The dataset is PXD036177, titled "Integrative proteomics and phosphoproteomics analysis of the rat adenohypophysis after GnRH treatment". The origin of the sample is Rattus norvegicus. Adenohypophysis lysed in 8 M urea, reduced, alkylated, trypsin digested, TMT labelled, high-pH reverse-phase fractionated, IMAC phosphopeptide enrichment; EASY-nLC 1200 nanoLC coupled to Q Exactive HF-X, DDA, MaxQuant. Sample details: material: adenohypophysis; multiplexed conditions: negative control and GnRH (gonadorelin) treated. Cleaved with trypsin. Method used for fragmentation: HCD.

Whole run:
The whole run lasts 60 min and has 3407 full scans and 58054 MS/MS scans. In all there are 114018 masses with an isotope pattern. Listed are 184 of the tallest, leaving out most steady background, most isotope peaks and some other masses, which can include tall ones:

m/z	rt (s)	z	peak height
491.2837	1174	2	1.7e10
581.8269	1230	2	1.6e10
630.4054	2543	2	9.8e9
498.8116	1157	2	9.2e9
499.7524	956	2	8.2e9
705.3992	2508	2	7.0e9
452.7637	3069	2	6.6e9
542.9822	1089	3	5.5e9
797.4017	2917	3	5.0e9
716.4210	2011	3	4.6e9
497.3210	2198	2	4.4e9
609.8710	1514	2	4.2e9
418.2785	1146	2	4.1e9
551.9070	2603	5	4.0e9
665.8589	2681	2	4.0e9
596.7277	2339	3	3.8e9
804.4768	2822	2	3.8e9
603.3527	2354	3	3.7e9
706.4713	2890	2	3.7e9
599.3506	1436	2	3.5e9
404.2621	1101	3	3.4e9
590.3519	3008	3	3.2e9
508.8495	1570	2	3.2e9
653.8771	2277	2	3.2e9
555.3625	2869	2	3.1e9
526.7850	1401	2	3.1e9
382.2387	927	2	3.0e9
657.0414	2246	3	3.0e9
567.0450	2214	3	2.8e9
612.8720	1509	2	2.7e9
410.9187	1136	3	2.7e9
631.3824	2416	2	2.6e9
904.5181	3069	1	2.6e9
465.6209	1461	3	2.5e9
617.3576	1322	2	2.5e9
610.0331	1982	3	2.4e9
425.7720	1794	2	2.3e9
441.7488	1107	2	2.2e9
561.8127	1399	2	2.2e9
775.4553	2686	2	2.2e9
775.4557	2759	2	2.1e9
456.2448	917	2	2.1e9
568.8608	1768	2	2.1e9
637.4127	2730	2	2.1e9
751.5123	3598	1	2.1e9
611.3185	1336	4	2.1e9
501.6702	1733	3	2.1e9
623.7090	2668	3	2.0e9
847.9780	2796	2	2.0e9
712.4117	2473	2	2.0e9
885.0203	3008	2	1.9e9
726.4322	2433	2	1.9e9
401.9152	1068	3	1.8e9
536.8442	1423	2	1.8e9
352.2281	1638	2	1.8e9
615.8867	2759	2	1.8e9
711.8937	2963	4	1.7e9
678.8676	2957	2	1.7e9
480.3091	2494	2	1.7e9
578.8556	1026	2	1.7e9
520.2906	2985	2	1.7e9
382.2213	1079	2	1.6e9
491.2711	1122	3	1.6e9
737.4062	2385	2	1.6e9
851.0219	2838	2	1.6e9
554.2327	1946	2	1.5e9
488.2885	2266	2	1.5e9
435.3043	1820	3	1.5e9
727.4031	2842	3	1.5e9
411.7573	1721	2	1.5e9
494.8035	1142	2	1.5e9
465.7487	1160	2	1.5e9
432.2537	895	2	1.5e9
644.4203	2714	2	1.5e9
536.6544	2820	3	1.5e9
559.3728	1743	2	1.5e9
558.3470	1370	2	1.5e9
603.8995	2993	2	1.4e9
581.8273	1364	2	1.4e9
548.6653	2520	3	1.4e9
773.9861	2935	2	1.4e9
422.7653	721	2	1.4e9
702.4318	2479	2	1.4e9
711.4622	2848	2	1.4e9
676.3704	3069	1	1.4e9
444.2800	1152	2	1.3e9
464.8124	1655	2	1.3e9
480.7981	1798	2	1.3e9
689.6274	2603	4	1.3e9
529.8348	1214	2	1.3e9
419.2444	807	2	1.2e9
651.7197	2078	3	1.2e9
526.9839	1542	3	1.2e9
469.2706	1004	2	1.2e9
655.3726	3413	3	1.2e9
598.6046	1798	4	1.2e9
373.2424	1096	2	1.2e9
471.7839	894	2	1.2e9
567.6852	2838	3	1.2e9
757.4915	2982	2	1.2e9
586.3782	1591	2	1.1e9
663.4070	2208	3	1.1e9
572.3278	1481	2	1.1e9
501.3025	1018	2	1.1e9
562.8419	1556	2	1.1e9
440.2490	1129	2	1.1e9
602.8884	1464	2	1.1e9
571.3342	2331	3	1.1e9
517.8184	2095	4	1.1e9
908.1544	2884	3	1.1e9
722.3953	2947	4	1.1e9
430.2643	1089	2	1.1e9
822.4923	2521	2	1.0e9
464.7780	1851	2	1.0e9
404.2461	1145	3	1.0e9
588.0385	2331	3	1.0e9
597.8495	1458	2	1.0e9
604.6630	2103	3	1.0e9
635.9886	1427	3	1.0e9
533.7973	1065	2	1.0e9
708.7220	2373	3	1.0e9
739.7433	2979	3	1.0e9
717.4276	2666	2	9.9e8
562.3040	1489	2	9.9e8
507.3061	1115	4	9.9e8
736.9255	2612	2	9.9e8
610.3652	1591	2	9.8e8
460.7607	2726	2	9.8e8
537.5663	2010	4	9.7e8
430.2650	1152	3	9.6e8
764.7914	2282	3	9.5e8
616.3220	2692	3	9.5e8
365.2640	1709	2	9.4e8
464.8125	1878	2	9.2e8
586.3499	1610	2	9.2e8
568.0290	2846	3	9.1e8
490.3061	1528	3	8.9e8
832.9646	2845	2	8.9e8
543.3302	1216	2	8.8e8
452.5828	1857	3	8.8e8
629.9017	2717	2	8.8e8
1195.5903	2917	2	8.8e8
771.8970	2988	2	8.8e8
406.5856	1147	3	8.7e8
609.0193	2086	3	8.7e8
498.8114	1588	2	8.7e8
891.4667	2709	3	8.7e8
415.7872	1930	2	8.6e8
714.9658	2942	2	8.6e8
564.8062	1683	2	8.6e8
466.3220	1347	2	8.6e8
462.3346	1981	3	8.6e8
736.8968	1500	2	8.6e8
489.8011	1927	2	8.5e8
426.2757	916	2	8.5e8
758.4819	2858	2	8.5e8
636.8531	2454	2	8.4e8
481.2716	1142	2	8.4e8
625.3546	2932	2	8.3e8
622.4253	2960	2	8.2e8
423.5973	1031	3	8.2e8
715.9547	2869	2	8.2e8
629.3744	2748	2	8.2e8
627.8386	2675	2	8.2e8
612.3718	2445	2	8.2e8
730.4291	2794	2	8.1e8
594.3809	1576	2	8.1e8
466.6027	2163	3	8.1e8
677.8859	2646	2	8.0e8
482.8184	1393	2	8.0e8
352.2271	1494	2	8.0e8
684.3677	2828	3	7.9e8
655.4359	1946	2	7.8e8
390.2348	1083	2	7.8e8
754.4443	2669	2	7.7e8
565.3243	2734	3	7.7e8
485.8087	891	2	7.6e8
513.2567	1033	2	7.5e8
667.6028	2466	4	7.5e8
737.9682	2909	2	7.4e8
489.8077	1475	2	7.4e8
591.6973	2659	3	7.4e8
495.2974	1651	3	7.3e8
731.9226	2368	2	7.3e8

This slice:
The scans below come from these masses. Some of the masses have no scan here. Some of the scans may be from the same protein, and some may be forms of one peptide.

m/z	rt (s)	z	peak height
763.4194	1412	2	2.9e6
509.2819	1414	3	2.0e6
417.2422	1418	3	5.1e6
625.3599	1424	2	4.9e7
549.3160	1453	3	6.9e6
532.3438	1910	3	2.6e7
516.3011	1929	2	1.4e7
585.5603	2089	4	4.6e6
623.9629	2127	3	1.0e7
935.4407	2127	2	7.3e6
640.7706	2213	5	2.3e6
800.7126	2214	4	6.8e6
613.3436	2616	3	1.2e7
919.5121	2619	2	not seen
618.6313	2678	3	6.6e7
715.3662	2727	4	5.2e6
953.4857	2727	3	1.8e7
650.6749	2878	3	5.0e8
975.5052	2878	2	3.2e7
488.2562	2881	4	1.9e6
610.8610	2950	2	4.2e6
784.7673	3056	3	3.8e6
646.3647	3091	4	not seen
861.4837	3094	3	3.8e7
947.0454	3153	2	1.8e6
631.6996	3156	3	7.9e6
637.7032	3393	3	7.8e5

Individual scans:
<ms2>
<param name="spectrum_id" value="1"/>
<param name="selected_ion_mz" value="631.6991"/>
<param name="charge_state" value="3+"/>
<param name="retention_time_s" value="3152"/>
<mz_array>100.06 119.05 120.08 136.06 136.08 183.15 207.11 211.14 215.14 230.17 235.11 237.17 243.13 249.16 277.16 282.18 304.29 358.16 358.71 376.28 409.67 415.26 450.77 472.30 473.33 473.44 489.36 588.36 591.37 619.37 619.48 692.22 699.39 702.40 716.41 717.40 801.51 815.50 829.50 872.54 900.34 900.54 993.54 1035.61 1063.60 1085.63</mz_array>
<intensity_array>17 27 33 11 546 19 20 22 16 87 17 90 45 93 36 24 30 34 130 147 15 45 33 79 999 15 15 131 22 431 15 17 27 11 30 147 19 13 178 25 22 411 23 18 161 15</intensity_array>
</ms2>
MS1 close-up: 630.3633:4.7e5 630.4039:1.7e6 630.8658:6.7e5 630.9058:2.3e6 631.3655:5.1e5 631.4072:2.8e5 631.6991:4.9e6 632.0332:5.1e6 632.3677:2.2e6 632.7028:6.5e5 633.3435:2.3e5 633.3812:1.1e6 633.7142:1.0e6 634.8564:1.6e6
Fragment annotation:
y1 376.28
y2 473.33
y2²⁺ 237.17
y3 588.36
y4 717.40
y6 993.54
b2 472.30
b3 619.37
b4 716.41
b5 829.50
b6 900.54
b7 1063.60
y4-H2O 699.39
y10-H2O²⁺ 702.40
a3 591.37
a5 801.51
a6 872.54
a7 1035.61
internal PL-CO 183.15
internal AY-CO 207.11
internal PL 211.14
internal IE-CO 215.14
internal AY 235.11
internal IE 243.13
internal YI-CO 249.16
internal YI 277.16
internal PLA 282.18
internal IED 358.16
Imm-F 120.08
Imm-Y 136.08
cleaved tag 230.17
Best hit: [TMT6plex]-ELFPLAYIEDPK[TMT6plex] (confidence 99%)

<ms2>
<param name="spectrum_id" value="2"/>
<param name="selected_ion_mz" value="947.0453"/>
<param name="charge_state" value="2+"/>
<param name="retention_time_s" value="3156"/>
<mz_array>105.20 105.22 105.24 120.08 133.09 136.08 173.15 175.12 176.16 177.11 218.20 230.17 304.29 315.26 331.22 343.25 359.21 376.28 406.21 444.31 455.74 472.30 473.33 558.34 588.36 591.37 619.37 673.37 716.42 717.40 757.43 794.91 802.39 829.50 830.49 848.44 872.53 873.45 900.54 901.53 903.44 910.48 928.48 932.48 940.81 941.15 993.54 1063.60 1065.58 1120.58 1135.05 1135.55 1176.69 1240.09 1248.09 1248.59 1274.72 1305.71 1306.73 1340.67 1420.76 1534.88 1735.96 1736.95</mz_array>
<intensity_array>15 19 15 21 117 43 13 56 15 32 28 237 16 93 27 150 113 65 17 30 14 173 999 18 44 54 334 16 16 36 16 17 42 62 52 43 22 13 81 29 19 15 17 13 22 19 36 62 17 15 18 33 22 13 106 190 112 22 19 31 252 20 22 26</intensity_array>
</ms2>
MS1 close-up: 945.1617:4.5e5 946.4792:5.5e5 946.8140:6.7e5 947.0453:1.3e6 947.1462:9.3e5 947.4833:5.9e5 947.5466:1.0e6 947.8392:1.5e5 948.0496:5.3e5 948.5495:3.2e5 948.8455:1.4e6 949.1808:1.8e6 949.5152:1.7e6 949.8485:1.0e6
The same neutral mass as scan 1, at another charge and at about the same time. Shared peaks include that scan's b5, b6, b7, y1, y2, y3, y4 and y6.
Fragment annotation:
y1 376.28
y2 473.33
y3 588.36
y4 717.40
y6 993.54
y9 1274.72
y11 1534.88
b1 359.21
b2 472.30
b3 619.37
b4 716.42
b5 829.50
b6 900.54
b7 1063.60
b8 1176.69
b10 1420.76
a1 331.22
a2 444.31
a3 591.37
Imm-F 120.08
Imm-Y 136.08
cleaved tag 230.17
Best hit: [TMT6plex]-ELFPLAYIEDPK[TMT6plex] (confidence 99%)

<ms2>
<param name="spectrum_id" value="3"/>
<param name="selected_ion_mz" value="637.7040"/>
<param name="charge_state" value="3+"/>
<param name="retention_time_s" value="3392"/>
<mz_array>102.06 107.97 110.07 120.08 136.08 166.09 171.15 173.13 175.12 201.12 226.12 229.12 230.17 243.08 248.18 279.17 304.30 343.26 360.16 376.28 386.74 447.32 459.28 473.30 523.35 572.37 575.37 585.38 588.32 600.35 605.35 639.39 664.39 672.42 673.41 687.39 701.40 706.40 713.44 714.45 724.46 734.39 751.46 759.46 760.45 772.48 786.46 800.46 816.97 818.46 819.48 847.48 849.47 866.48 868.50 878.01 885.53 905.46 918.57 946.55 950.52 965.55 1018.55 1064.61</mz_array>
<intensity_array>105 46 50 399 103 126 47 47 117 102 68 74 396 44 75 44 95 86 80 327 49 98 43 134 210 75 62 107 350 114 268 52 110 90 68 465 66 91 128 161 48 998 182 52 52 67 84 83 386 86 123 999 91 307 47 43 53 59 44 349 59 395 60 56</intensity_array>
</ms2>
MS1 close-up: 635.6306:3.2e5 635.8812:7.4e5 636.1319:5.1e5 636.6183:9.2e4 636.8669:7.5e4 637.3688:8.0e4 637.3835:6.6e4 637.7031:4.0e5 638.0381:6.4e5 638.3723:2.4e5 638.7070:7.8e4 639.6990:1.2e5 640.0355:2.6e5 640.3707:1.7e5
Fragment annotation:
y1 166.09
y2 279.17
y4 751.46
y5 866.48
y6 965.55
y7 1064.61
b1 343.26
b3 605.35
b4 734.39
b5 847.48
b6 946.55
b9²⁺ 759.46
b10²⁺ 816.97
a4 706.40
a5 819.48
internal DL-CO 201.12
internal DL 229.12
internal DK[TMT6plex] 473.30
internal VDK[TMT6plex] 572.37
internal DK[TMT6plex]D 588.32
internal VDK[TMT6plex]D 687.39
internal DK[TMT6plex]DL 701.40
Imm-E 102.06
Imm-F 120.08
cleaved tag 230.17
Best hit: [TMT6plex]-LFDELVVDK[TMT6plex]DLF (confidence 99%)

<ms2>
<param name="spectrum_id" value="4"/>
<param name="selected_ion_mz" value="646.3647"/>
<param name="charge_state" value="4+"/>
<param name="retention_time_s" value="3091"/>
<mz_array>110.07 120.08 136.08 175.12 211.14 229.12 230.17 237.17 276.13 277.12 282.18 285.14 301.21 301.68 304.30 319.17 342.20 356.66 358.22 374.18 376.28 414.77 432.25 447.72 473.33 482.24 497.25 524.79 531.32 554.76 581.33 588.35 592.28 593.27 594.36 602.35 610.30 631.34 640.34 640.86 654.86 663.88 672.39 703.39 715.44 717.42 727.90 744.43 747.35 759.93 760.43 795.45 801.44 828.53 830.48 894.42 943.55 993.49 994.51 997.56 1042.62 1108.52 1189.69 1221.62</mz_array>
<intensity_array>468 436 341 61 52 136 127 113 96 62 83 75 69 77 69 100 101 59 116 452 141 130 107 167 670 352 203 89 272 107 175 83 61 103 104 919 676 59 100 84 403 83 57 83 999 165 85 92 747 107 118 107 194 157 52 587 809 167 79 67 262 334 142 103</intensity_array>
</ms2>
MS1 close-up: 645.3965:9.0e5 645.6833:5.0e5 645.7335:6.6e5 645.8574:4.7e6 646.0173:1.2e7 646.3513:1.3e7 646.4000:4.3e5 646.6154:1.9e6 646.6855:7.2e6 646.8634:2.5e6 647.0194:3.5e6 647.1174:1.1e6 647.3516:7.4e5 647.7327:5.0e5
Compared with scan 2, the neutral mass is about 689.35 Da heavier. Shared peaks include scan 2's y1, y2 and y3.
Fragment annotation:
y1 376.28
y2 473.33
y2²⁺ 237.17
y3 588.35
y5 830.48
b3 594.36
b7²⁺ 524.79
b8²⁺ 581.33
b9²⁺ 654.86
b10²⁺ 703.39
b11²⁺ 759.93
b12²⁺ 795.45
internal PLA 282.18
Imm-H 110.07
Imm-F 120.08
Imm-Y 136.08
cleaved tag 230.17
b11²⁺ 13C 760.43
Best hit: [TMT6plex]-NLHPLN[Deamidated]ELFPLAYIEDPK[TMT6plex] (confidence 80%); or [TMT6plex]-N[Deamidated]LHPLNELFPLAYIEDPK[TMT6plex] (confidence 10%)
The doubt is over which residue is modified.

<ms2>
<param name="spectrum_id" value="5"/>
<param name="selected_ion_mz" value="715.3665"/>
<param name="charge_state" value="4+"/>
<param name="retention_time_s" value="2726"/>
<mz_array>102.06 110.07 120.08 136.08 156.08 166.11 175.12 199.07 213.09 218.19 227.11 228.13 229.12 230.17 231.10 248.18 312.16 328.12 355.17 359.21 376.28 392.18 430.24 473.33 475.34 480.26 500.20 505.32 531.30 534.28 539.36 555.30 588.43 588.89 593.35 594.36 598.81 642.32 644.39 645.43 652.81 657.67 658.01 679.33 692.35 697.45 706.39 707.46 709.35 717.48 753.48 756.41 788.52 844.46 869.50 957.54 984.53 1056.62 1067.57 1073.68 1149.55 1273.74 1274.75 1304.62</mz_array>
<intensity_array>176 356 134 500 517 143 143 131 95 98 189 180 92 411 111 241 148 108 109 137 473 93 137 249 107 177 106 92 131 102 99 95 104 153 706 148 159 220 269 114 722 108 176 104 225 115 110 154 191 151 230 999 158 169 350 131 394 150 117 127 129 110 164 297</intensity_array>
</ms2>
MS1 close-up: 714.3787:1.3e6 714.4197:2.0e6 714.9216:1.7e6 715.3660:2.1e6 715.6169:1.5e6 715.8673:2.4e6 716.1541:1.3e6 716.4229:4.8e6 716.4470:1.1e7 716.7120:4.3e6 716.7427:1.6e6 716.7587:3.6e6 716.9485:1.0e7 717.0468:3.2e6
Fragment annotation:
y1 156.08
y2 227.11
y3 355.17
y5 555.30
y6 692.35
y11 1304.62
y11²⁺ 652.81
y12²⁺ 709.35
b2 480.26
b3 593.35
b4 756.41
b5 869.50
b6 984.53
b7-H2O 1067.57
internal TE-H2O 213.09
internal VQ 228.13
internal LD 229.12
internal TE 231.10
Imm-E 102.06
Imm-H 110.07
Imm-Y 136.08
cleaved tag 230.17
Best hit: [TMT6plex]-SYIYLDTEAGVLPC[Carbamidomethyl]NQIHTVQAH (confidence 99%)

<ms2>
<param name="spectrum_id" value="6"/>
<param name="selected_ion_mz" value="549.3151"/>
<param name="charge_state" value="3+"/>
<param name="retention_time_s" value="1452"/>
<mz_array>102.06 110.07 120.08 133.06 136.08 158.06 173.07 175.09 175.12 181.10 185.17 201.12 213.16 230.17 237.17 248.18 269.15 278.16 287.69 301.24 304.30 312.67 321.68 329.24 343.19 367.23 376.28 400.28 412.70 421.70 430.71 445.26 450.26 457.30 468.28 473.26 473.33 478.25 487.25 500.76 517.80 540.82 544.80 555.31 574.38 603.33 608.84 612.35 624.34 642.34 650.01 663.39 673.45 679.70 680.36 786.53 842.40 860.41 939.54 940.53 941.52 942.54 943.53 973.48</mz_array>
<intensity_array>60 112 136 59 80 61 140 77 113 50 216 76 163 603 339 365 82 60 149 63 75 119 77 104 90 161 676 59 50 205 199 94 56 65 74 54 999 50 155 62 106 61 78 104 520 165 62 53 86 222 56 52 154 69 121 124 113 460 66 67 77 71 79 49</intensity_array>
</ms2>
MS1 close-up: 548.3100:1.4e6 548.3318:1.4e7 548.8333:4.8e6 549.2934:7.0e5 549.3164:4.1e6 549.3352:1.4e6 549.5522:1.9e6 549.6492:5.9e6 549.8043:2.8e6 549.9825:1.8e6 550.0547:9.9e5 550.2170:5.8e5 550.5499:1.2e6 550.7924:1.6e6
Fragment annotation:
y1 376.28
y2 473.33
y2²⁺ 237.17
y3 574.38
y3²⁺ 287.69
y4 673.45
y5 786.53
b1 367.23
b2 468.28
b3 555.31
b3²⁺ 278.16
b4 642.34
b4²⁺ 321.68
b5 860.41
b5²⁺ 430.71
b6 973.48
b6²⁺ 487.25
b3-H2O²⁺ 269.15
b4-H2O 624.34
b4-H2O²⁺ 312.67
b5-H2O 842.40
b5-H2O²⁺ 421.70
b6-H2O²⁺ 478.25
internal LV-CO 185.17
internal VT 201.12
internal LV 213.16
Imm-H 110.07
cleaved tag 230.17
Best hit: [TMT6plex]-HTSSW[Dioxidation]LVTPK[TMT6plex] (confidence 90%)

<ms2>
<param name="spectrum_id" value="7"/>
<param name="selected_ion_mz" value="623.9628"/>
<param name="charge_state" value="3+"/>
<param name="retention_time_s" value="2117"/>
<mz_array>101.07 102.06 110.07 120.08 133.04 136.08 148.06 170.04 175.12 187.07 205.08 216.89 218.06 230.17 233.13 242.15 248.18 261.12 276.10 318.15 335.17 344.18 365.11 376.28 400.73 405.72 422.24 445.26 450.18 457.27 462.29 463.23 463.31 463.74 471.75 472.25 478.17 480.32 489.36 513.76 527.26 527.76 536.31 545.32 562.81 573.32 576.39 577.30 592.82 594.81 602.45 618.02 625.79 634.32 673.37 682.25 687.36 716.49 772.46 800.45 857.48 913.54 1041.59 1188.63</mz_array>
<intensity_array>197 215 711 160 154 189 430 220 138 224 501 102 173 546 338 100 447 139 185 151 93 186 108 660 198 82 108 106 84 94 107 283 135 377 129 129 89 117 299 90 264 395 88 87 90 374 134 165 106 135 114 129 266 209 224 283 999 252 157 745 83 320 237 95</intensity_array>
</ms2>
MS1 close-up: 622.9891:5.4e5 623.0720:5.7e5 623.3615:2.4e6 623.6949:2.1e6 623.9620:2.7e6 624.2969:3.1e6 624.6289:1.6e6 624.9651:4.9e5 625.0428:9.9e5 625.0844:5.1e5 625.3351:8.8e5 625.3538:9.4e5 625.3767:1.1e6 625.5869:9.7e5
Fragment annotation:
y1 148.06
y2 205.08
y3 365.11
y6 682.25
b2 445.26
b3 573.32
b4 687.36
b5 800.45
b6 913.54
b7 1041.59
b8 1188.63
y2-H2O 187.07
a5 772.46
internal PYG 318.15
internal PYGC[Carbamidomethyl] 478.17
Imm-Q 101.07
Imm-E 102.06
Imm-C(cam) 133.04
Imm-Y 136.08
cleaved tag 230.17
Best hit: [TMT6plex]-NTQNLIQM[Oxidation]PYGC[Carbamidomethyl]GE (confidence 90%); or [TMT6plex]-NTQNLLQM[Oxidation]PYGC[Carbamidomethyl]GE (confidence 10%)
These differ only by I and L, which have the same mass.

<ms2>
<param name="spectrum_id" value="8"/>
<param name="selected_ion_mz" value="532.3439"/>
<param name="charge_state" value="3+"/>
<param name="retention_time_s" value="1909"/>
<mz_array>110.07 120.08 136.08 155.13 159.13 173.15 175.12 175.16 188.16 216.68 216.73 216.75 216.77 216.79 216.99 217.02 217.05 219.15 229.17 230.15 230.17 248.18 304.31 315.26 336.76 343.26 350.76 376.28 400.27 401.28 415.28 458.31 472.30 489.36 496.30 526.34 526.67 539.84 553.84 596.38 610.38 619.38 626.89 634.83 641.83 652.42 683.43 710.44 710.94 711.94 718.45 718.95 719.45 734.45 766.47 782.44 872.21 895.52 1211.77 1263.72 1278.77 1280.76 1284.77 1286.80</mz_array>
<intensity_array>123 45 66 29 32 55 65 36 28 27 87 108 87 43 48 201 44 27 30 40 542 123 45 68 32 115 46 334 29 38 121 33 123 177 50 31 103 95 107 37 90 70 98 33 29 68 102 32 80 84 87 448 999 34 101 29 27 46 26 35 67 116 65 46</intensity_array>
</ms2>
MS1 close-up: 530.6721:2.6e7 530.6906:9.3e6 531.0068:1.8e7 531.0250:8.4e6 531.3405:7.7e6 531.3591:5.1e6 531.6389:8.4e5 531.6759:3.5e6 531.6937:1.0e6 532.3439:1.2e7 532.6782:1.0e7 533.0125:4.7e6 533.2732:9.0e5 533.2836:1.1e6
Fragment annotation:
y1 376.28
y2 489.36
y3 652.42
y4 766.47
y5 895.52
y6²⁺ 626.89
b1 343.26
b2²⁺ 350.76
b3²⁺ 415.28
b4²⁺ 472.30
b5²⁺ 553.84
b6²⁺ 610.38
a1 315.26
parent-H2O³⁺ 526.34
parent-NH3³⁺ 526.67
Imm-Y 136.08
cleaved tag 230.17
Best hit: [TMT6plex]-LK[TMT6plex]ENYLK[TMT6plex] (confidence 99%)

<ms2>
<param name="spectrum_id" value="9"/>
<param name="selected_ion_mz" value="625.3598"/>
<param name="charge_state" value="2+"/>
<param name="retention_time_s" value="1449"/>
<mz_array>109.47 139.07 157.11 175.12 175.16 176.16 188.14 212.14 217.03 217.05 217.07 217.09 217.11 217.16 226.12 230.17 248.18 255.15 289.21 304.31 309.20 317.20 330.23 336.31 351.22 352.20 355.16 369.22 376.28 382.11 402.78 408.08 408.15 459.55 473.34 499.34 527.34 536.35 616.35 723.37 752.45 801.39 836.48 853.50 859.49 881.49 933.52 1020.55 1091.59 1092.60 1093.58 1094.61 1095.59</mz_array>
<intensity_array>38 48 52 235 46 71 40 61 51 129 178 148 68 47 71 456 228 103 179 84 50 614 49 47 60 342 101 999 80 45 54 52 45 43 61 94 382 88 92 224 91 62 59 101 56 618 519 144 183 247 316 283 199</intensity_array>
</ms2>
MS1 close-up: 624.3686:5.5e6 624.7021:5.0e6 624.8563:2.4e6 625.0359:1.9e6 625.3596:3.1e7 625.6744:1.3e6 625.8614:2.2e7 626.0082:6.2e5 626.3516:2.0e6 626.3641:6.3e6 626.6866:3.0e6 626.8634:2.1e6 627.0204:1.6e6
Fragment annotation:
y1 175.12
y3 369.22
y6 723.37
y8 933.52
b1 317.20
b3 527.34
b5 752.45
b6 881.49
y1-H2O 157.11
y2-NH3 255.15
y3-H2O 351.22
y3-NH3 352.20
a1 289.21
a3 499.34
a6 853.50
parent-H2O²⁺ 616.35
internal PQ 226.12
internal PQE 355.16
cleaved tag 230.17
Best hit: [TMT6plex]-SPLPQEPPR (confidence 99%)

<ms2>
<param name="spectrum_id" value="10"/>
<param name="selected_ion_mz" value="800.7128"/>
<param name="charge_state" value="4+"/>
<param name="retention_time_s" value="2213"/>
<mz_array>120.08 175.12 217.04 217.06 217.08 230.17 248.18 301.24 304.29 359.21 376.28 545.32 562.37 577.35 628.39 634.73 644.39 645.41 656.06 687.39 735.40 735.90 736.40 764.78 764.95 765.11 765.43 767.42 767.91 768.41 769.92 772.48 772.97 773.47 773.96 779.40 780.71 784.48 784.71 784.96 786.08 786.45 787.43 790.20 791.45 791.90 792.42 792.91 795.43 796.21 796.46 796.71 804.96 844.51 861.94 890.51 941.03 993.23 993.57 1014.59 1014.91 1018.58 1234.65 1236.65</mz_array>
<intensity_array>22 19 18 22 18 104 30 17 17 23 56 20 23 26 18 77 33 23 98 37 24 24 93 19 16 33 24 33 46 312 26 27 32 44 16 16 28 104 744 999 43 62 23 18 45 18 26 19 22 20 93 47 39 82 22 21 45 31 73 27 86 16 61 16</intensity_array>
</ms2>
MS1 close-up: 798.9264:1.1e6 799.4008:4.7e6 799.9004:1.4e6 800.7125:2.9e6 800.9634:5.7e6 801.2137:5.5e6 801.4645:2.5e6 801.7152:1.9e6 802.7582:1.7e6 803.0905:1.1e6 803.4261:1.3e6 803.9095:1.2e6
Fragment annotation:
y1 376.28
y3 562.37
y6 844.51
y10²⁺ 804.96
y11³⁺ 656.06
b1 359.21
b3 545.32
b4 644.39
b5 791.45
b6 890.51
b7 1018.58
b9 1234.65
b10²⁺ 796.46
parent-CH4SO⁴⁺ 784.71
parent-H2O⁴⁺ 796.21
Imm-F 120.08
cleaved tag 230.17
parent-CH4SO⁴⁺ 13C 784.96
Best hit: [TMT6plex]-ESVVFVQTDK[TMT6plex]PM[Oxidation]YK[TMT6plex]PGQSVK[TMT6plex] (confidence 99%)

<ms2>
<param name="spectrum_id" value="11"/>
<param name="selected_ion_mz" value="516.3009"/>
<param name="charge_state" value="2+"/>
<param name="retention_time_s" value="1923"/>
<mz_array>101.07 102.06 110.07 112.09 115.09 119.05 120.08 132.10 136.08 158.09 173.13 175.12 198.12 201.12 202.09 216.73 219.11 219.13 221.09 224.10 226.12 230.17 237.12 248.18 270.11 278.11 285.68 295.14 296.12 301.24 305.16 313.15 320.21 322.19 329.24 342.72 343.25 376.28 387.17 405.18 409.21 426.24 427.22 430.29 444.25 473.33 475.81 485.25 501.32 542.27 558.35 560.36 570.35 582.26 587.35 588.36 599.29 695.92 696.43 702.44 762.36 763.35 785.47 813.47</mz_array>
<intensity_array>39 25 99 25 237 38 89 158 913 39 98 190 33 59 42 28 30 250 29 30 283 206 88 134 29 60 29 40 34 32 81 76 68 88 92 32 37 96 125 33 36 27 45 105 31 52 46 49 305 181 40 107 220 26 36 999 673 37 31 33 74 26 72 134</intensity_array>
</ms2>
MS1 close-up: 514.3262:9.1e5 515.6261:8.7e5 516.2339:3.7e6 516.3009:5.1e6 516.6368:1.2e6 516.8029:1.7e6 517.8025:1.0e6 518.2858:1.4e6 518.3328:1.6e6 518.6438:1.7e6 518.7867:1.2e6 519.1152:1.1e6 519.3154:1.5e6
Fragment annotation:
y1 132.10
y2 219.13
y4 444.25
b1 329.24
b2 430.29
b3 501.32
b4 588.36
b6 813.47
y2-H2O 201.12
y4-H2O 426.24
y4-NH3 427.22
b4-H2O 570.35
a1 301.24
a3 473.33
a4 560.36
a6 785.47
internal SPQ-H2O 295.14
internal SPQ 313.15
Imm-Q 101.07
cleaved tag 230.17
Best hit: [TMT6plex]-VTASPQSL (confidence 99%)

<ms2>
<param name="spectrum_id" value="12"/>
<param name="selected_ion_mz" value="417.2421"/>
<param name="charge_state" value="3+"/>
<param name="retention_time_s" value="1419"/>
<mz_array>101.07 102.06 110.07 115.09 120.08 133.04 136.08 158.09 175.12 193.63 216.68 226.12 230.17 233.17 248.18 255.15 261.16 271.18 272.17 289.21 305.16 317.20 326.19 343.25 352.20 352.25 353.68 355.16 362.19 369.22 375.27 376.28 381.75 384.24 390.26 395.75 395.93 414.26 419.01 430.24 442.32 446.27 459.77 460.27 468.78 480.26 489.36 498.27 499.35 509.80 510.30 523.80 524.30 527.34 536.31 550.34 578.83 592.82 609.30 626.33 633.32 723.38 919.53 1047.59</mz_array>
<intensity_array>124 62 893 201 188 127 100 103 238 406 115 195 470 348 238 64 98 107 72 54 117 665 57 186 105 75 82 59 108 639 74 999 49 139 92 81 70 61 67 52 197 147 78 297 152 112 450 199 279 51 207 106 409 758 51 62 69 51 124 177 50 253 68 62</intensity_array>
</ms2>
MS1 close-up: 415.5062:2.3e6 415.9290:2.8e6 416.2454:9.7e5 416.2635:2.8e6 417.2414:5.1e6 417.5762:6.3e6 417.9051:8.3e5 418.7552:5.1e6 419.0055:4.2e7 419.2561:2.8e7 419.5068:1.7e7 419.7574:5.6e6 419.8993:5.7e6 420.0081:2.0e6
Same neutral mass as scan 9, at another charge. The peaks in common include that scan's b1, b3, y1, y3 and y6.
Fragment annotation:
y1 175.12
y2 272.17
y3 369.22
y4 498.27
y5 626.33
y6 723.38
y6²⁺ 362.19
b1 317.20
b2 414.26
b3 527.34
y1-NH3 158.09
y2-NH3 255.15
y3-NH3 352.20
y4-H2O 480.26
y5-NH3 609.30
y6-NH3²⁺ 353.68
a1 289.21
a3 499.35
internal PQE 355.16
Imm-Q 101.07
Imm-E 102.06
cleaved tag 230.17
Best hit: [TMT6plex]-SPLPQEPPR (confidence 99%)

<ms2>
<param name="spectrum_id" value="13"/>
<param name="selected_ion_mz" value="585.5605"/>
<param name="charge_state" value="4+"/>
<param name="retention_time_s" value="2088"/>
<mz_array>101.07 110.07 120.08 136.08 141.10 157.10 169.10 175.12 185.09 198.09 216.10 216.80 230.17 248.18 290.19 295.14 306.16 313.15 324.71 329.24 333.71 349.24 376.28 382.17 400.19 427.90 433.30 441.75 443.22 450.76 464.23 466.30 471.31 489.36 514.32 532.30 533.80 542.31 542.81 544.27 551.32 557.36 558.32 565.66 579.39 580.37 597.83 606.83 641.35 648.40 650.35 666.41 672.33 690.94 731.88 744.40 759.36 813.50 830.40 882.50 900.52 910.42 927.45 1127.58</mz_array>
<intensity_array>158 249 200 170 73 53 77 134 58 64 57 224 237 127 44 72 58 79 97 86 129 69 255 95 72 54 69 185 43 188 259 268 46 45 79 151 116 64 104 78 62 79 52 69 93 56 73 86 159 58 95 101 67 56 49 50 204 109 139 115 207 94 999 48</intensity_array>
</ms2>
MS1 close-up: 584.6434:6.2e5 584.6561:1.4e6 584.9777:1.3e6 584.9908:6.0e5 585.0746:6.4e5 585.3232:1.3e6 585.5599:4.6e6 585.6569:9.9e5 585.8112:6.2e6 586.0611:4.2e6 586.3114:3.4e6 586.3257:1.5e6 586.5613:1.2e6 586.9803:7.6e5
Fragment annotation:
y1 175.12
y2 306.16
y3 443.22
y4 544.27
y5 672.33
y6 759.36
y7 830.40
y8 927.45
y8²⁺ 464.23
y10 1127.58
b1 329.24
b2 466.30
b3 579.39
b3²⁺ 290.19
b4 666.41
b4²⁺ 333.71
b5 813.50
b6 900.52
b6²⁺ 450.76
b8²⁺ 542.81
b9²⁺ 606.83
b10²⁺ 650.35
y8-NH3 910.42
b4-H2O 648.40
b4-H2O²⁺ 324.71
b6-H2O 882.50
b6-H2O²⁺ 441.75
b8-H2O²⁺ 533.80
b9-H2O²⁺ 597.83
b10-H2O²⁺ 641.35
internal PA-CO 141.10
internal SP-CO 157.10
internal PA 169.10
internal SP 185.09
internal SQ-H2O 198.09
internal SQ 216.10
internal PSQ-H2O 295.14
internal PSQ 313.15
internal SPSQ 400.19
Imm-Q 101.07
Imm-H 110.07
Imm-F 120.08
cleaved tag 230.17
Best hit: [TMT6plex]-VHLSFSPSQSLPASQTHMR (confidence 99%)

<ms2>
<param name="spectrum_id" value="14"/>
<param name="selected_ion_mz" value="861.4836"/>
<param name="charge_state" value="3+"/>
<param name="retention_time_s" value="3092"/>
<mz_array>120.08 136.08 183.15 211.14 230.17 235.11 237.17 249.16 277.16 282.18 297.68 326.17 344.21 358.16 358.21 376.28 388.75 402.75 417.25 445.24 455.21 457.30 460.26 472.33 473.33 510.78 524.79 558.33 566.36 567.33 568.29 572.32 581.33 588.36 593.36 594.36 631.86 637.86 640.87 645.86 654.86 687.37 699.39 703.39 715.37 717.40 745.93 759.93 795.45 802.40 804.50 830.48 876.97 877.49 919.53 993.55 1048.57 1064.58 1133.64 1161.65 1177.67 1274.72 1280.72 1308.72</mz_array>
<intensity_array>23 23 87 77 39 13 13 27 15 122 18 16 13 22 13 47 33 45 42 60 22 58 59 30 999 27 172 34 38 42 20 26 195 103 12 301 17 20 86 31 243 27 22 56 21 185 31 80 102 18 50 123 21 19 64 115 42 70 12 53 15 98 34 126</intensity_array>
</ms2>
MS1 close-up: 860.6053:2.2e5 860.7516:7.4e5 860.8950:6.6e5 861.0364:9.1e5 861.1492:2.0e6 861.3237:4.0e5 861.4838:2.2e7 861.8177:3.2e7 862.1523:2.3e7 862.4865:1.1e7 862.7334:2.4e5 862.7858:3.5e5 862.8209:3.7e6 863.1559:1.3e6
Relative to scan 2, this peptide measures about 689.35 Da heavier. Shared peaks include that scan's y1, y2, y3, y4, y6 and y9. Moved by the same mass: scan 2's b1 to 1048.57 (b7 here), b2 to 1161.65 (b8 here), b3 to 1308.72 (b9 here).
Fragment annotation:
y1 376.28
y2 473.33
y2²⁺ 237.17
y3 588.36
y4 717.40
y5 830.48
y6 993.55
y7 1064.58
y8 1177.67
y9 1274.72
y9²⁺ 637.86
b1 344.21
b2 457.30
b3 594.36
b3²⁺ 297.68
b5 804.50
b5²⁺ 402.75
b6 919.53
b6²⁺ 460.26
b7 1048.57
b7²⁺ 524.79
b8 1161.65
b8²⁺ 581.33
b9 1308.72
b9²⁺ 654.86
b10²⁺ 703.39
b11²⁺ 759.93
b12²⁺ 795.45
b13²⁺ 876.97
y4-H2O 699.39
b8-H2O²⁺ 572.32
b9-H2O²⁺ 645.86
a3 566.36
a9 1280.72
internal PL-CO 183.15
internal PL 211.14
internal AY 235.11
internal YI-CO 249.16
internal YI 277.16
internal PLA 282.18
internal PLN[Deamidated] 326.17
internal LN[Deamidated]E 358.16
internal LFP 358.21
internal PLAY 445.24
internal PLN[Deamidated]E 455.21
internal PLAYI 558.33
internal PLAYIE 687.37
internal PLN[Deamidated]ELF 715.37
Imm-F 120.08
Imm-Y 136.08
cleaved tag 230.17
Best hit: [TMT6plex]-NLHPLN[Deamidated]ELFPLAYIEDPK[TMT6plex] (confidence 99%)

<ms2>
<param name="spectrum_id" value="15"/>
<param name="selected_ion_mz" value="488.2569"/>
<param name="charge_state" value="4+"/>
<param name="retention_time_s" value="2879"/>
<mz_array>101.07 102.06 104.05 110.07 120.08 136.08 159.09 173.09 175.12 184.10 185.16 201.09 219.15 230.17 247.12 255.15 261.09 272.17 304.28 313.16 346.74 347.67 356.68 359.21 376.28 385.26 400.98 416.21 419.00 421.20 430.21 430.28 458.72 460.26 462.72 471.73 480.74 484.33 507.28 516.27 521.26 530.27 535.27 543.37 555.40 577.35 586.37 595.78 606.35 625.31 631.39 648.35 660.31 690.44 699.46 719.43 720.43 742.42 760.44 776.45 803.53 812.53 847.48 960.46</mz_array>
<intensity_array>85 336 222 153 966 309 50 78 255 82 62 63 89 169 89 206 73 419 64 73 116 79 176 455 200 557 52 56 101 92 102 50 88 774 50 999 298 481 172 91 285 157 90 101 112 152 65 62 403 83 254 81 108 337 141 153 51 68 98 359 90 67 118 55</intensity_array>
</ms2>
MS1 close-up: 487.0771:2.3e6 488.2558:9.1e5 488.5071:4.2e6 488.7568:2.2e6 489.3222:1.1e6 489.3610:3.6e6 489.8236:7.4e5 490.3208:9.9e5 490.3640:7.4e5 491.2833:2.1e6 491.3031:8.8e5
Fragment annotation:
y1 175.12
y2 272.17
y3 385.26
y4 484.33
y5 631.39
y6 760.44
b1 359.21
b3 625.31
b3²⁺ 313.16
b4²⁺ 356.68
b5²⁺ 430.21
b6 960.46
b6²⁺ 480.74
b7²⁺ 530.27
b8²⁺ 595.78
b9²⁺ 660.31
y2-NH3 255.15
y6-H2O 742.42
b4-H2O²⁺ 347.67
b5-H2O²⁺ 421.20
b6-H2O²⁺ 471.73
b7-H2O²⁺ 521.26
a2 460.26
internal ME 261.09
Imm-E 102.06
Imm-M 104.05
Imm-H 110.07
Imm-F 120.08
cleaved tag 230.17
Best hit: [TMT6plex]-EEHSFTVMEFVLPR (confidence 99%)

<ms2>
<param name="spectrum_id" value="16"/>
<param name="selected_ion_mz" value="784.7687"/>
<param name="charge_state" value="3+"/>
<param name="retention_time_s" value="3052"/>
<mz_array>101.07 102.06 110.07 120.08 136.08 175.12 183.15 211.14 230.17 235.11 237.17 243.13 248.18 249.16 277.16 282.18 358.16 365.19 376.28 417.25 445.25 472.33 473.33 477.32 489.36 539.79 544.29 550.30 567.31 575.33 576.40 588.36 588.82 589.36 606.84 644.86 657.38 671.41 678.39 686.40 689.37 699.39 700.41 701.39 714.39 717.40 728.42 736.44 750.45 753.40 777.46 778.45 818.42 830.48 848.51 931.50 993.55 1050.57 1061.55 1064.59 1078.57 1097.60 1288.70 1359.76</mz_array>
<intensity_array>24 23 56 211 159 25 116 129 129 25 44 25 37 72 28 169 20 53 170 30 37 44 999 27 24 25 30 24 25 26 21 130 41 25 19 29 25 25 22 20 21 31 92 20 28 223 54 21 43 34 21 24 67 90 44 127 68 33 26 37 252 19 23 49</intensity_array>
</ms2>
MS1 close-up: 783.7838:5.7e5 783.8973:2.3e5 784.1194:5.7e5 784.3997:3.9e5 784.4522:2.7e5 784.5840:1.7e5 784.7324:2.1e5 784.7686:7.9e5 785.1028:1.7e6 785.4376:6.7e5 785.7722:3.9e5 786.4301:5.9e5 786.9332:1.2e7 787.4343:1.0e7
Relative to scan 14, this peptide measures about 230.14 Da lighter. Shared peaks include that scan's y1, y2, y2²⁺, y3, y4, y5, y6 and y7. Shifted by that mass, divided by the ion's charge: scan 14's b6 to 689.37, b7 to 818.42, b8 to 931.50, b9 to 1078.57, b9²⁺ to 539.79.
Fragment annotation:
y1 376.28
y2 473.33
y2²⁺ 237.17
y3 588.36
y4 717.40
y5 830.48
y6 993.55
y7 1064.59
b3 365.19
b5 575.33
b6 689.37
b7 818.42
b8 931.50
b9 1078.57
b9²⁺ 539.79
b11 1288.70
b11²⁺ 644.86
y4-H2O 699.39
b9-NH3 1061.55
b13-NH3²⁺ 753.40
a9 1050.57
internal PL-CO 183.15
internal PL 211.14
internal AY 235.11
internal EL 243.13
internal YI-CO 249.16
internal YI 277.16
internal PLA 282.18
internal IED 358.16
internal PLAY 445.25
internal PLNEL 567.31
internal PLNELF 714.39
Imm-E 102.06
Imm-H 110.07
Imm-F 120.08
Imm-Y 136.08
cleaved tag 230.17
Best hit: NLHPLNELFPLAYIEDPK[TMT6plex] (confidence 99%)

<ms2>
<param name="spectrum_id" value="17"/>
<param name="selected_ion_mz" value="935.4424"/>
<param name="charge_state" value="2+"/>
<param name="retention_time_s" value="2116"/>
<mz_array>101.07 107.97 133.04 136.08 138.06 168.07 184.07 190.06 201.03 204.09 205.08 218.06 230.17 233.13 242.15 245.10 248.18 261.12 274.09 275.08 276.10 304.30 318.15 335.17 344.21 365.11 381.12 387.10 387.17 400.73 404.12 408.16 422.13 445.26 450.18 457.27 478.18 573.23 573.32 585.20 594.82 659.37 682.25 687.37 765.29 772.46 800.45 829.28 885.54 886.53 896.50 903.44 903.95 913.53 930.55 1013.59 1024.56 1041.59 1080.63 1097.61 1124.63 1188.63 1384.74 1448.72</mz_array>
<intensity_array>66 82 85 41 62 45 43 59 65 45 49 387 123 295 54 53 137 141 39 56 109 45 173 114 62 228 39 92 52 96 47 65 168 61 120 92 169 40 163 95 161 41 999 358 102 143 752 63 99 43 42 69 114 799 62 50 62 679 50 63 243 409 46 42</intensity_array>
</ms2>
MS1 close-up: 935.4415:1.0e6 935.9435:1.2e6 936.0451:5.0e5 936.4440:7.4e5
The same neutral mass as scan 7, in a different charge state and at about the same time. The peaks in common include that scan's b4, b5, b6, b7, b8, y2, y3 and y6.
Fragment annotation:
y2 205.08
y3 365.11
y4 422.13
y5 585.20
y6 682.25
y7 829.28
b1 344.21
b2 445.26
b3 573.32
b4 687.37
b5 800.45
b6 913.53
b7 1041.59
b8 1188.63
y4-H2O 404.12
y7-CH4SO 765.29
b7-NH3 1024.56
b8-CH4SO 1124.63
b10-CH4SO 1384.74
a4 659.37
a5 772.46
a6 885.54
parent-CH4SO²⁺ 903.44
internal GC[Carbamidomethyl]-CO 190.06
internal GC[Carbamidomethyl] 218.06
internal PY-CO 233.13
internal IQ 242.15
internal M[Oxidation]P 245.10
internal PY 261.12
internal GC[Carbamidomethyl]G 275.08
internal QM[Oxidation] 276.10
internal PYG 318.15
internal YGC[Carbamidomethyl] 381.12
internal M[Oxidation]PY 408.16
internal PYGC[Carbamidomethyl] 478.18
Imm-Q 101.07
Imm-C(cam) 133.04
Imm-Y 136.08
cleaved tag 230.17
parent-CH4SO²⁺ 13C 903.95
Best hit: [TMT6plex]-NTQNLIQM[Oxidation]PYGC[Carbamidomethyl]GE (confidence 90%); or [TMT6plex]-NTQNLLQM[Oxidation]PYGC[Carbamidomethyl]GE (confidence 10%)
These differ only by I and L, which have the same mass.

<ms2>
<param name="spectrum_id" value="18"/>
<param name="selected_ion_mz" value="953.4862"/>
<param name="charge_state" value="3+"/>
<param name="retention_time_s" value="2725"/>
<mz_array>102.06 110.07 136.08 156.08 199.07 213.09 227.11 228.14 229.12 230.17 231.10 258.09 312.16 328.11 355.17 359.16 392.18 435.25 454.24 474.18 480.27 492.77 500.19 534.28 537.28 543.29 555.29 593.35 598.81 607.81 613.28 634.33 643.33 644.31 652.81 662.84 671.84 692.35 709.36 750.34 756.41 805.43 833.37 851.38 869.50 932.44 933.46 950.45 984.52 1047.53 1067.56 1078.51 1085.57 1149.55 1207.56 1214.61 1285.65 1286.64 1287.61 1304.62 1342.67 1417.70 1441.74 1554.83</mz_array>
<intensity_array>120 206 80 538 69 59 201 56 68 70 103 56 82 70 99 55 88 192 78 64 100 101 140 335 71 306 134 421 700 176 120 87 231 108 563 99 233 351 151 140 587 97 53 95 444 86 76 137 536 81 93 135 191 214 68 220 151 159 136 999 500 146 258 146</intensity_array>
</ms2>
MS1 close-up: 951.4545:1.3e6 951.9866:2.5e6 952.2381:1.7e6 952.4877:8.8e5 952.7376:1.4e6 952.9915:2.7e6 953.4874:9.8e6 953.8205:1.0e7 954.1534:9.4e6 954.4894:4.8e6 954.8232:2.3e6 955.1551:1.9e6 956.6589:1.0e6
Same neutral mass as scan 5, at another charge and at about the same time. Recurring here: that scan's y1, y2, y3, y5, y6, y11, y11²⁺ and y12²⁺.
Fragment annotation:
y1 156.08
y2 227.11
y3 355.17
y4 454.24
y5 555.29
y6 692.35
y7 805.43
y9 1047.53
y10 1207.56
y11 1304.62
y11²⁺ 652.81
y12 1417.70
y12²⁺ 709.36
b2 480.27
b3 593.35
b4 756.41
b5 869.50
b6 984.52
b7 1085.57
b8 1214.61
b9 1285.65
b10 1342.67
b11 1441.74
b12 1554.83
y5-H2O 537.28
b7-H2O 1067.56
internal TE-H2O 213.09
internal VQ 228.14
internal LD 229.12
internal TE 231.10
internal PC[Carbamidomethyl] 258.09
internal TEAG 359.16
internal YLD 392.18
internal PC[Carbamidomethyl]NQ 500.19
internal PC[Carbamidomethyl]NQI 613.28
internal PC[Carbamidomethyl]NQIH 750.34
Imm-E 102.06
Imm-H 110.07
Imm-Y 136.08
cleaved tag 230.17
Best hit: [TMT6plex]-SYIYLDTEAGVLPC[Carbamidomethyl]NQIHTVQAH (confidence 99%)

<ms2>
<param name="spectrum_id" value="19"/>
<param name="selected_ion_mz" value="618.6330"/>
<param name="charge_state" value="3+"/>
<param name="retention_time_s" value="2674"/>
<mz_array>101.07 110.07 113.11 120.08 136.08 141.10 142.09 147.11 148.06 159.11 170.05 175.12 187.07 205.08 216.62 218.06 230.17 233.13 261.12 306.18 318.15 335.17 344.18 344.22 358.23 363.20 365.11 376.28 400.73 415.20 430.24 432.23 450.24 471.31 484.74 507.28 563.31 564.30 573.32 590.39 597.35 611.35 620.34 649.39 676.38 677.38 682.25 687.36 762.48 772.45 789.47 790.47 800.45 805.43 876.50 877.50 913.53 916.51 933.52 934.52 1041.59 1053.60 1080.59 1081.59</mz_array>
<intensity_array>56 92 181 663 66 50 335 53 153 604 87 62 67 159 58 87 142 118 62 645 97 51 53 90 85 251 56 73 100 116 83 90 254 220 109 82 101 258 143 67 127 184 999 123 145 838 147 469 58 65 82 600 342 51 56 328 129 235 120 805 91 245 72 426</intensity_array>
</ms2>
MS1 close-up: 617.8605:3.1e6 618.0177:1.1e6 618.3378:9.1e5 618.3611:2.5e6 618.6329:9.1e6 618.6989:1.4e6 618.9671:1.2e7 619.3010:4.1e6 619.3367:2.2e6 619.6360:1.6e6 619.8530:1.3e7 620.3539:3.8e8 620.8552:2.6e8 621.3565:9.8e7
Against scan 7, the neutral mass is about 15.99 Da lighter. Recurring here: that scan's b4, b5, b6, b7, y1, y2, y3 and y6.
Fragment annotation:
y1 148.06
y2 205.08
y3 365.11
y6 682.25
b1 344.22
b3 573.32
b4 687.36
b5 800.45
b6 913.53
b7 1041.59
y2-H2O 187.07
a5 772.45
Imm-Q 101.07
Imm-Y 136.08
cleaved tag 230.17
Best hit: [TMT6plex]-NTQNLIQMPYGC[Carbamidomethyl]GE (confidence 80%); or [TMT6plex]-NTQNLLQMPYGC[Carbamidomethyl]GE (confidence 5%)
These differ only by I and L, which have the same mass.

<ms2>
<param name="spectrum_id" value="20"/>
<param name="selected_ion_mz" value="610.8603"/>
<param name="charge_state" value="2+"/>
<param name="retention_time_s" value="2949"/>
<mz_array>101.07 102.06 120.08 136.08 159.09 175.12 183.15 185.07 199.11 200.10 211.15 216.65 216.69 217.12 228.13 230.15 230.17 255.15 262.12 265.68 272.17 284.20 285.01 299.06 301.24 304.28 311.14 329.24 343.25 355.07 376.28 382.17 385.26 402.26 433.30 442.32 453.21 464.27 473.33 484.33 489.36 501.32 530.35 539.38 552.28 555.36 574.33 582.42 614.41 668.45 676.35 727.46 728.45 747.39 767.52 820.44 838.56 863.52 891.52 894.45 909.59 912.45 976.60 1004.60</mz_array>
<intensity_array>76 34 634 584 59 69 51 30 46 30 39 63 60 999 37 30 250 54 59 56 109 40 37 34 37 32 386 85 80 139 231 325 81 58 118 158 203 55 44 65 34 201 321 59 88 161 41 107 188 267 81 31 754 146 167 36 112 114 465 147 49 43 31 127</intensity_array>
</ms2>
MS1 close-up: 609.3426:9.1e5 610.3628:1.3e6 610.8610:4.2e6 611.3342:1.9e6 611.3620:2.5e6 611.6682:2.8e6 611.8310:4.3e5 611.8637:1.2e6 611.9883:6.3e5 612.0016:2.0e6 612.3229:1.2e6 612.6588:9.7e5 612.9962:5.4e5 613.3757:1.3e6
Fragment annotation:
y2 217.12
b2 402.26
b3 501.32
b4 614.41
b5 728.45
b6 891.52
b7 1004.60
y1-H2O 102.06
y2-H2O 199.11
a3 473.33
a6 863.52
a7 976.60
Imm-Y 136.08
cleaved tag 230.17
Best hit: [TMT6plex]-ATVLNYLPT (confidence 99%)

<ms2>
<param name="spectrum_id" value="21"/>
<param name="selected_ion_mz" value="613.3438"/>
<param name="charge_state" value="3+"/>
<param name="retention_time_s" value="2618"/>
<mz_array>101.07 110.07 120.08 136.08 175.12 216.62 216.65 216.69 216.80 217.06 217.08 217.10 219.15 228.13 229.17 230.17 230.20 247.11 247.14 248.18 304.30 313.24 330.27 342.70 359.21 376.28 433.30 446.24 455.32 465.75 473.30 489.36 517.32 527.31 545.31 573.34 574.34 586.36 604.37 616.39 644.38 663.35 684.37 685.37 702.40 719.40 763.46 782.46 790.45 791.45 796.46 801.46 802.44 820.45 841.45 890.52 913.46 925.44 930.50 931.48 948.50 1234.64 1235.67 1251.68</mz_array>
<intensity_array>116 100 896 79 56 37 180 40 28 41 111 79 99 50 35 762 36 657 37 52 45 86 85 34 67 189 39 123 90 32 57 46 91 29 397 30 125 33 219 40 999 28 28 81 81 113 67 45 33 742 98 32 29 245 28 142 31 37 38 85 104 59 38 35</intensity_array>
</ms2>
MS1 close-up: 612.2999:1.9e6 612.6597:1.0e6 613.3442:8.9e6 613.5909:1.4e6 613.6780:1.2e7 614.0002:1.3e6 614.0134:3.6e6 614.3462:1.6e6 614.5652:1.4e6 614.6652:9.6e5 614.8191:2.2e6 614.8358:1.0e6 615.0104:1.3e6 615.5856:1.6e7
Compared with scan 10, this peptide measures about 1361.81 Da lighter. Shared peaks include that scan's b1, b3, b4, b5, b6 and b10²⁺.
Fragment annotation:
y2 247.11
y3 604.37
y4 719.40
y5 820.45
y6 948.50
b1 359.21
b2 446.24
b3 545.31
b4 644.38
b5 791.45
b6 890.52
b10²⁺ 796.46
y3-H2O 586.36
y5-H2O 802.44
y6-H2O 930.50
y6-NH3 931.48
y6-H2O²⁺ 465.75
b3-H2O 527.31
a3 517.32
a4 616.39
a5 763.46
internal VQ 228.13
internal K[TMT6plex]P 455.32
internal TDK[TMT6plex] 574.34
internal QTDK[TMT6plex] 702.40
Imm-Q 101.07
Imm-F 120.08
cleaved tag 230.17
Best hit: [TMT6plex]-ESVVFVQTDK[TMT6plex]PM (confidence 99%)

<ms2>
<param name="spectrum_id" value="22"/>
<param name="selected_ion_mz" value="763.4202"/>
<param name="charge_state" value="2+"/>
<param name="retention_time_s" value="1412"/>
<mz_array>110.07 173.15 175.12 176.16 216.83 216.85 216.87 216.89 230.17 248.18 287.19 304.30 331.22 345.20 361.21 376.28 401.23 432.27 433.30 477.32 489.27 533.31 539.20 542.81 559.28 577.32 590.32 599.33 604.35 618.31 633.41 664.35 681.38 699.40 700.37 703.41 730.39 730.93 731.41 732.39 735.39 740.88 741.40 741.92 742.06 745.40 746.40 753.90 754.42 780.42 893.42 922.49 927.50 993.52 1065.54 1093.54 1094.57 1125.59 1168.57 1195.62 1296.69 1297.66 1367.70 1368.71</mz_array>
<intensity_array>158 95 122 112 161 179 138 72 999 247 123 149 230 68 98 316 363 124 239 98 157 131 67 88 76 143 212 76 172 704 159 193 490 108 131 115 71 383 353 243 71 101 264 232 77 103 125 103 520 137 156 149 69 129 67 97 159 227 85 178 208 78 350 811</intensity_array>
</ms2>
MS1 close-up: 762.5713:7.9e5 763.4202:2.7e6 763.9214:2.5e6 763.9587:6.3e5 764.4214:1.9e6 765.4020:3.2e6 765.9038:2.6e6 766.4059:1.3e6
Fragment annotation:
y1 376.28
y2 477.32
y5 780.42
y6 927.50
y8 1125.59
b1 287.19
b2 401.23
b4 599.33
b5 746.40
parent-H2O²⁺ 754.42
cleaved tag 230.17
Best hit: [TMT6plex]-GNPTFSSETK[TMT6plex] (confidence 99%)

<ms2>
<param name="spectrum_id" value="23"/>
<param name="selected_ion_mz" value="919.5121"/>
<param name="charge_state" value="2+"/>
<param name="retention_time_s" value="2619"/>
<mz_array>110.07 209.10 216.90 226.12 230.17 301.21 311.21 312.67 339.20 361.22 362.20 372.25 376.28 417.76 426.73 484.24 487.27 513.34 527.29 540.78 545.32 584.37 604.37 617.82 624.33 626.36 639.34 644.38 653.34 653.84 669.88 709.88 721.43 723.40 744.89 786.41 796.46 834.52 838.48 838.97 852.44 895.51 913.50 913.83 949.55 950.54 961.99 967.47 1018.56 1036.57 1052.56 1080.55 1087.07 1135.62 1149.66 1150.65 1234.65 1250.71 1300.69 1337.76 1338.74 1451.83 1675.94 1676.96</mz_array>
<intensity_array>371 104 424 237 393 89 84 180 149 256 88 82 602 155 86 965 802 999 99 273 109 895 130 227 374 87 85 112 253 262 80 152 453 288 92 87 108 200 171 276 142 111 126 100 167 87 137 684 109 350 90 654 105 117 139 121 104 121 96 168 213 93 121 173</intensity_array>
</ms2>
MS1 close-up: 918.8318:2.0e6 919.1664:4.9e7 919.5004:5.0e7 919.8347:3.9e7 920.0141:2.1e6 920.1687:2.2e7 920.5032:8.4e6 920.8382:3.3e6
The same neutral mass and time as scan 21, whose b3, b4, b10²⁺ and y3 recur. So this is probably the same peptide, although on its own this scan gives no match.
Fragment annotation: none
Best hit: no reliable match

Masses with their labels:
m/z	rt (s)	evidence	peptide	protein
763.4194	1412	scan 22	[TMT6plex]-GNPTFSSETK[TMT6plex]	A1i3
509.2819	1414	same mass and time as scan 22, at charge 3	[TMT6plex]-GNPTFSSETK[TMT6plex]	A1i3
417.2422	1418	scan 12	[TMT6plex]-SPLPQEPPR	A1i3
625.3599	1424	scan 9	[TMT6plex]-SPLPQEPPR	A1i3
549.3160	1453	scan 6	[TMT6plex]-HTSSW[Dioxidation]LVTPK[TMT6plex]	A1i3 (or a close relative)
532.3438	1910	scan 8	[TMT6plex]-LK[TMT6plex]ENYLK[TMT6plex]	A1i3 (or a close relative)
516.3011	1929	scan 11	[TMT6plex]-VTASPQSL	A1i3 (or a close relative)
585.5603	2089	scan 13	[TMT6plex]-VHLSFSPSQSLPASQTHMR	A1i3 (or a close relative)
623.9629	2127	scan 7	[TMT6plex]-NTQNLIQM[Oxidation]PYGC[Carbamidomethyl]GE	A1i3 (or a close relative)
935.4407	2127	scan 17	[TMT6plex]-NTQNLIQM[Oxidation]PYGC[Carbamidomethyl]GE	A1i3 (or a close relative)
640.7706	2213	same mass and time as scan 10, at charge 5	[TMT6plex]-ESVVFVQTDK[TMT6plex]PM[Oxidation]YK[TMT6plex]PGQSVK[TMT6plex]	A1i3 (or a close relative)
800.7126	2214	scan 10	[TMT6plex]-ESVVFVQTDK[TMT6plex]PM[Oxidation]YK[TMT6plex]PGQSVK[TMT6plex]	A1i3 (or a close relative)
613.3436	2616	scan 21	[TMT6plex]-ESVVFVQTDK[TMT6plex]PM	A1i3 (or a close relative)
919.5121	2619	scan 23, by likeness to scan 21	[TMT6plex]-ESVVFVQTDK[TMT6plex]PM	A1i3 (or a close relative)
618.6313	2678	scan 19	[TMT6plex]-NTQNLIQMPYGC[Carbamidomethyl]GE (I or L uncertain)	A1i3 (or a close relative)
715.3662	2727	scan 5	[TMT6plex]-SYIYLDTEAGVLPC[Carbamidomethyl]NQIHTVQAH	A1i3 (or a close relative)
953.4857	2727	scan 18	[TMT6plex]-SYIYLDTEAGVLPC[Carbamidomethyl]NQIHTVQAH	A1i3 (or a close relative)
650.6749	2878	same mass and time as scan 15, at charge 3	[TMT6plex]-EEHSFTVMEFVLPR	A1i3 (or a close relative)
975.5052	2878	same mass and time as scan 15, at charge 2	[TMT6plex]-EEHSFTVMEFVLPR	A1i3 (or a close relative)
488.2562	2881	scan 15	[TMT6plex]-EEHSFTVMEFVLPR	A1i3 (or a close relative)
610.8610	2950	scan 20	[TMT6plex]-ATVLNYLPT	A1i3 (or a close relative)
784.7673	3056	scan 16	NLHPLNELFPLAYIEDPK[TMT6plex]	A1i3 (or a close relative)
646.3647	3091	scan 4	[TMT6plex]-NLHPLN[Deamidated]ELFPLAYIEDPK[TMT6plex] (site uncertain)	A1i3 (or a close relative)
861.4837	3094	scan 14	[TMT6plex]-NLHPLN[Deamidated]ELFPLAYIEDPK[TMT6plex]	A1i3 (or a close relative)
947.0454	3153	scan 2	[TMT6plex]-ELFPLAYIEDPK[TMT6plex]	A1i3 (or a close relative)
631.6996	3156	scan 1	[TMT6plex]-ELFPLAYIEDPK[TMT6plex]	A1i3 (or a close relative)
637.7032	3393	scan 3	[TMT6plex]-LFDELVVDK[TMT6plex]DLF	A1i3 (or a close relative)

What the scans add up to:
- Scans 1, 2, 3, 4, 5, 6, 7, 8, 9, 10, 11, 12, 13, 14, 15, 16, 17, 18, 19, 20, 21 and 22: 15 peptides of Alpha-1-inhibitor 3 (A1i3, P14046). These scans cover residues 73-84, 126-145, 154-171, 215-228, 271-280, 307-313, 455-477, 568-594, 713-721, 815-823, 857-866 and 964-977 of its 1477 residues. 13 of the peptides could also come from a close relative.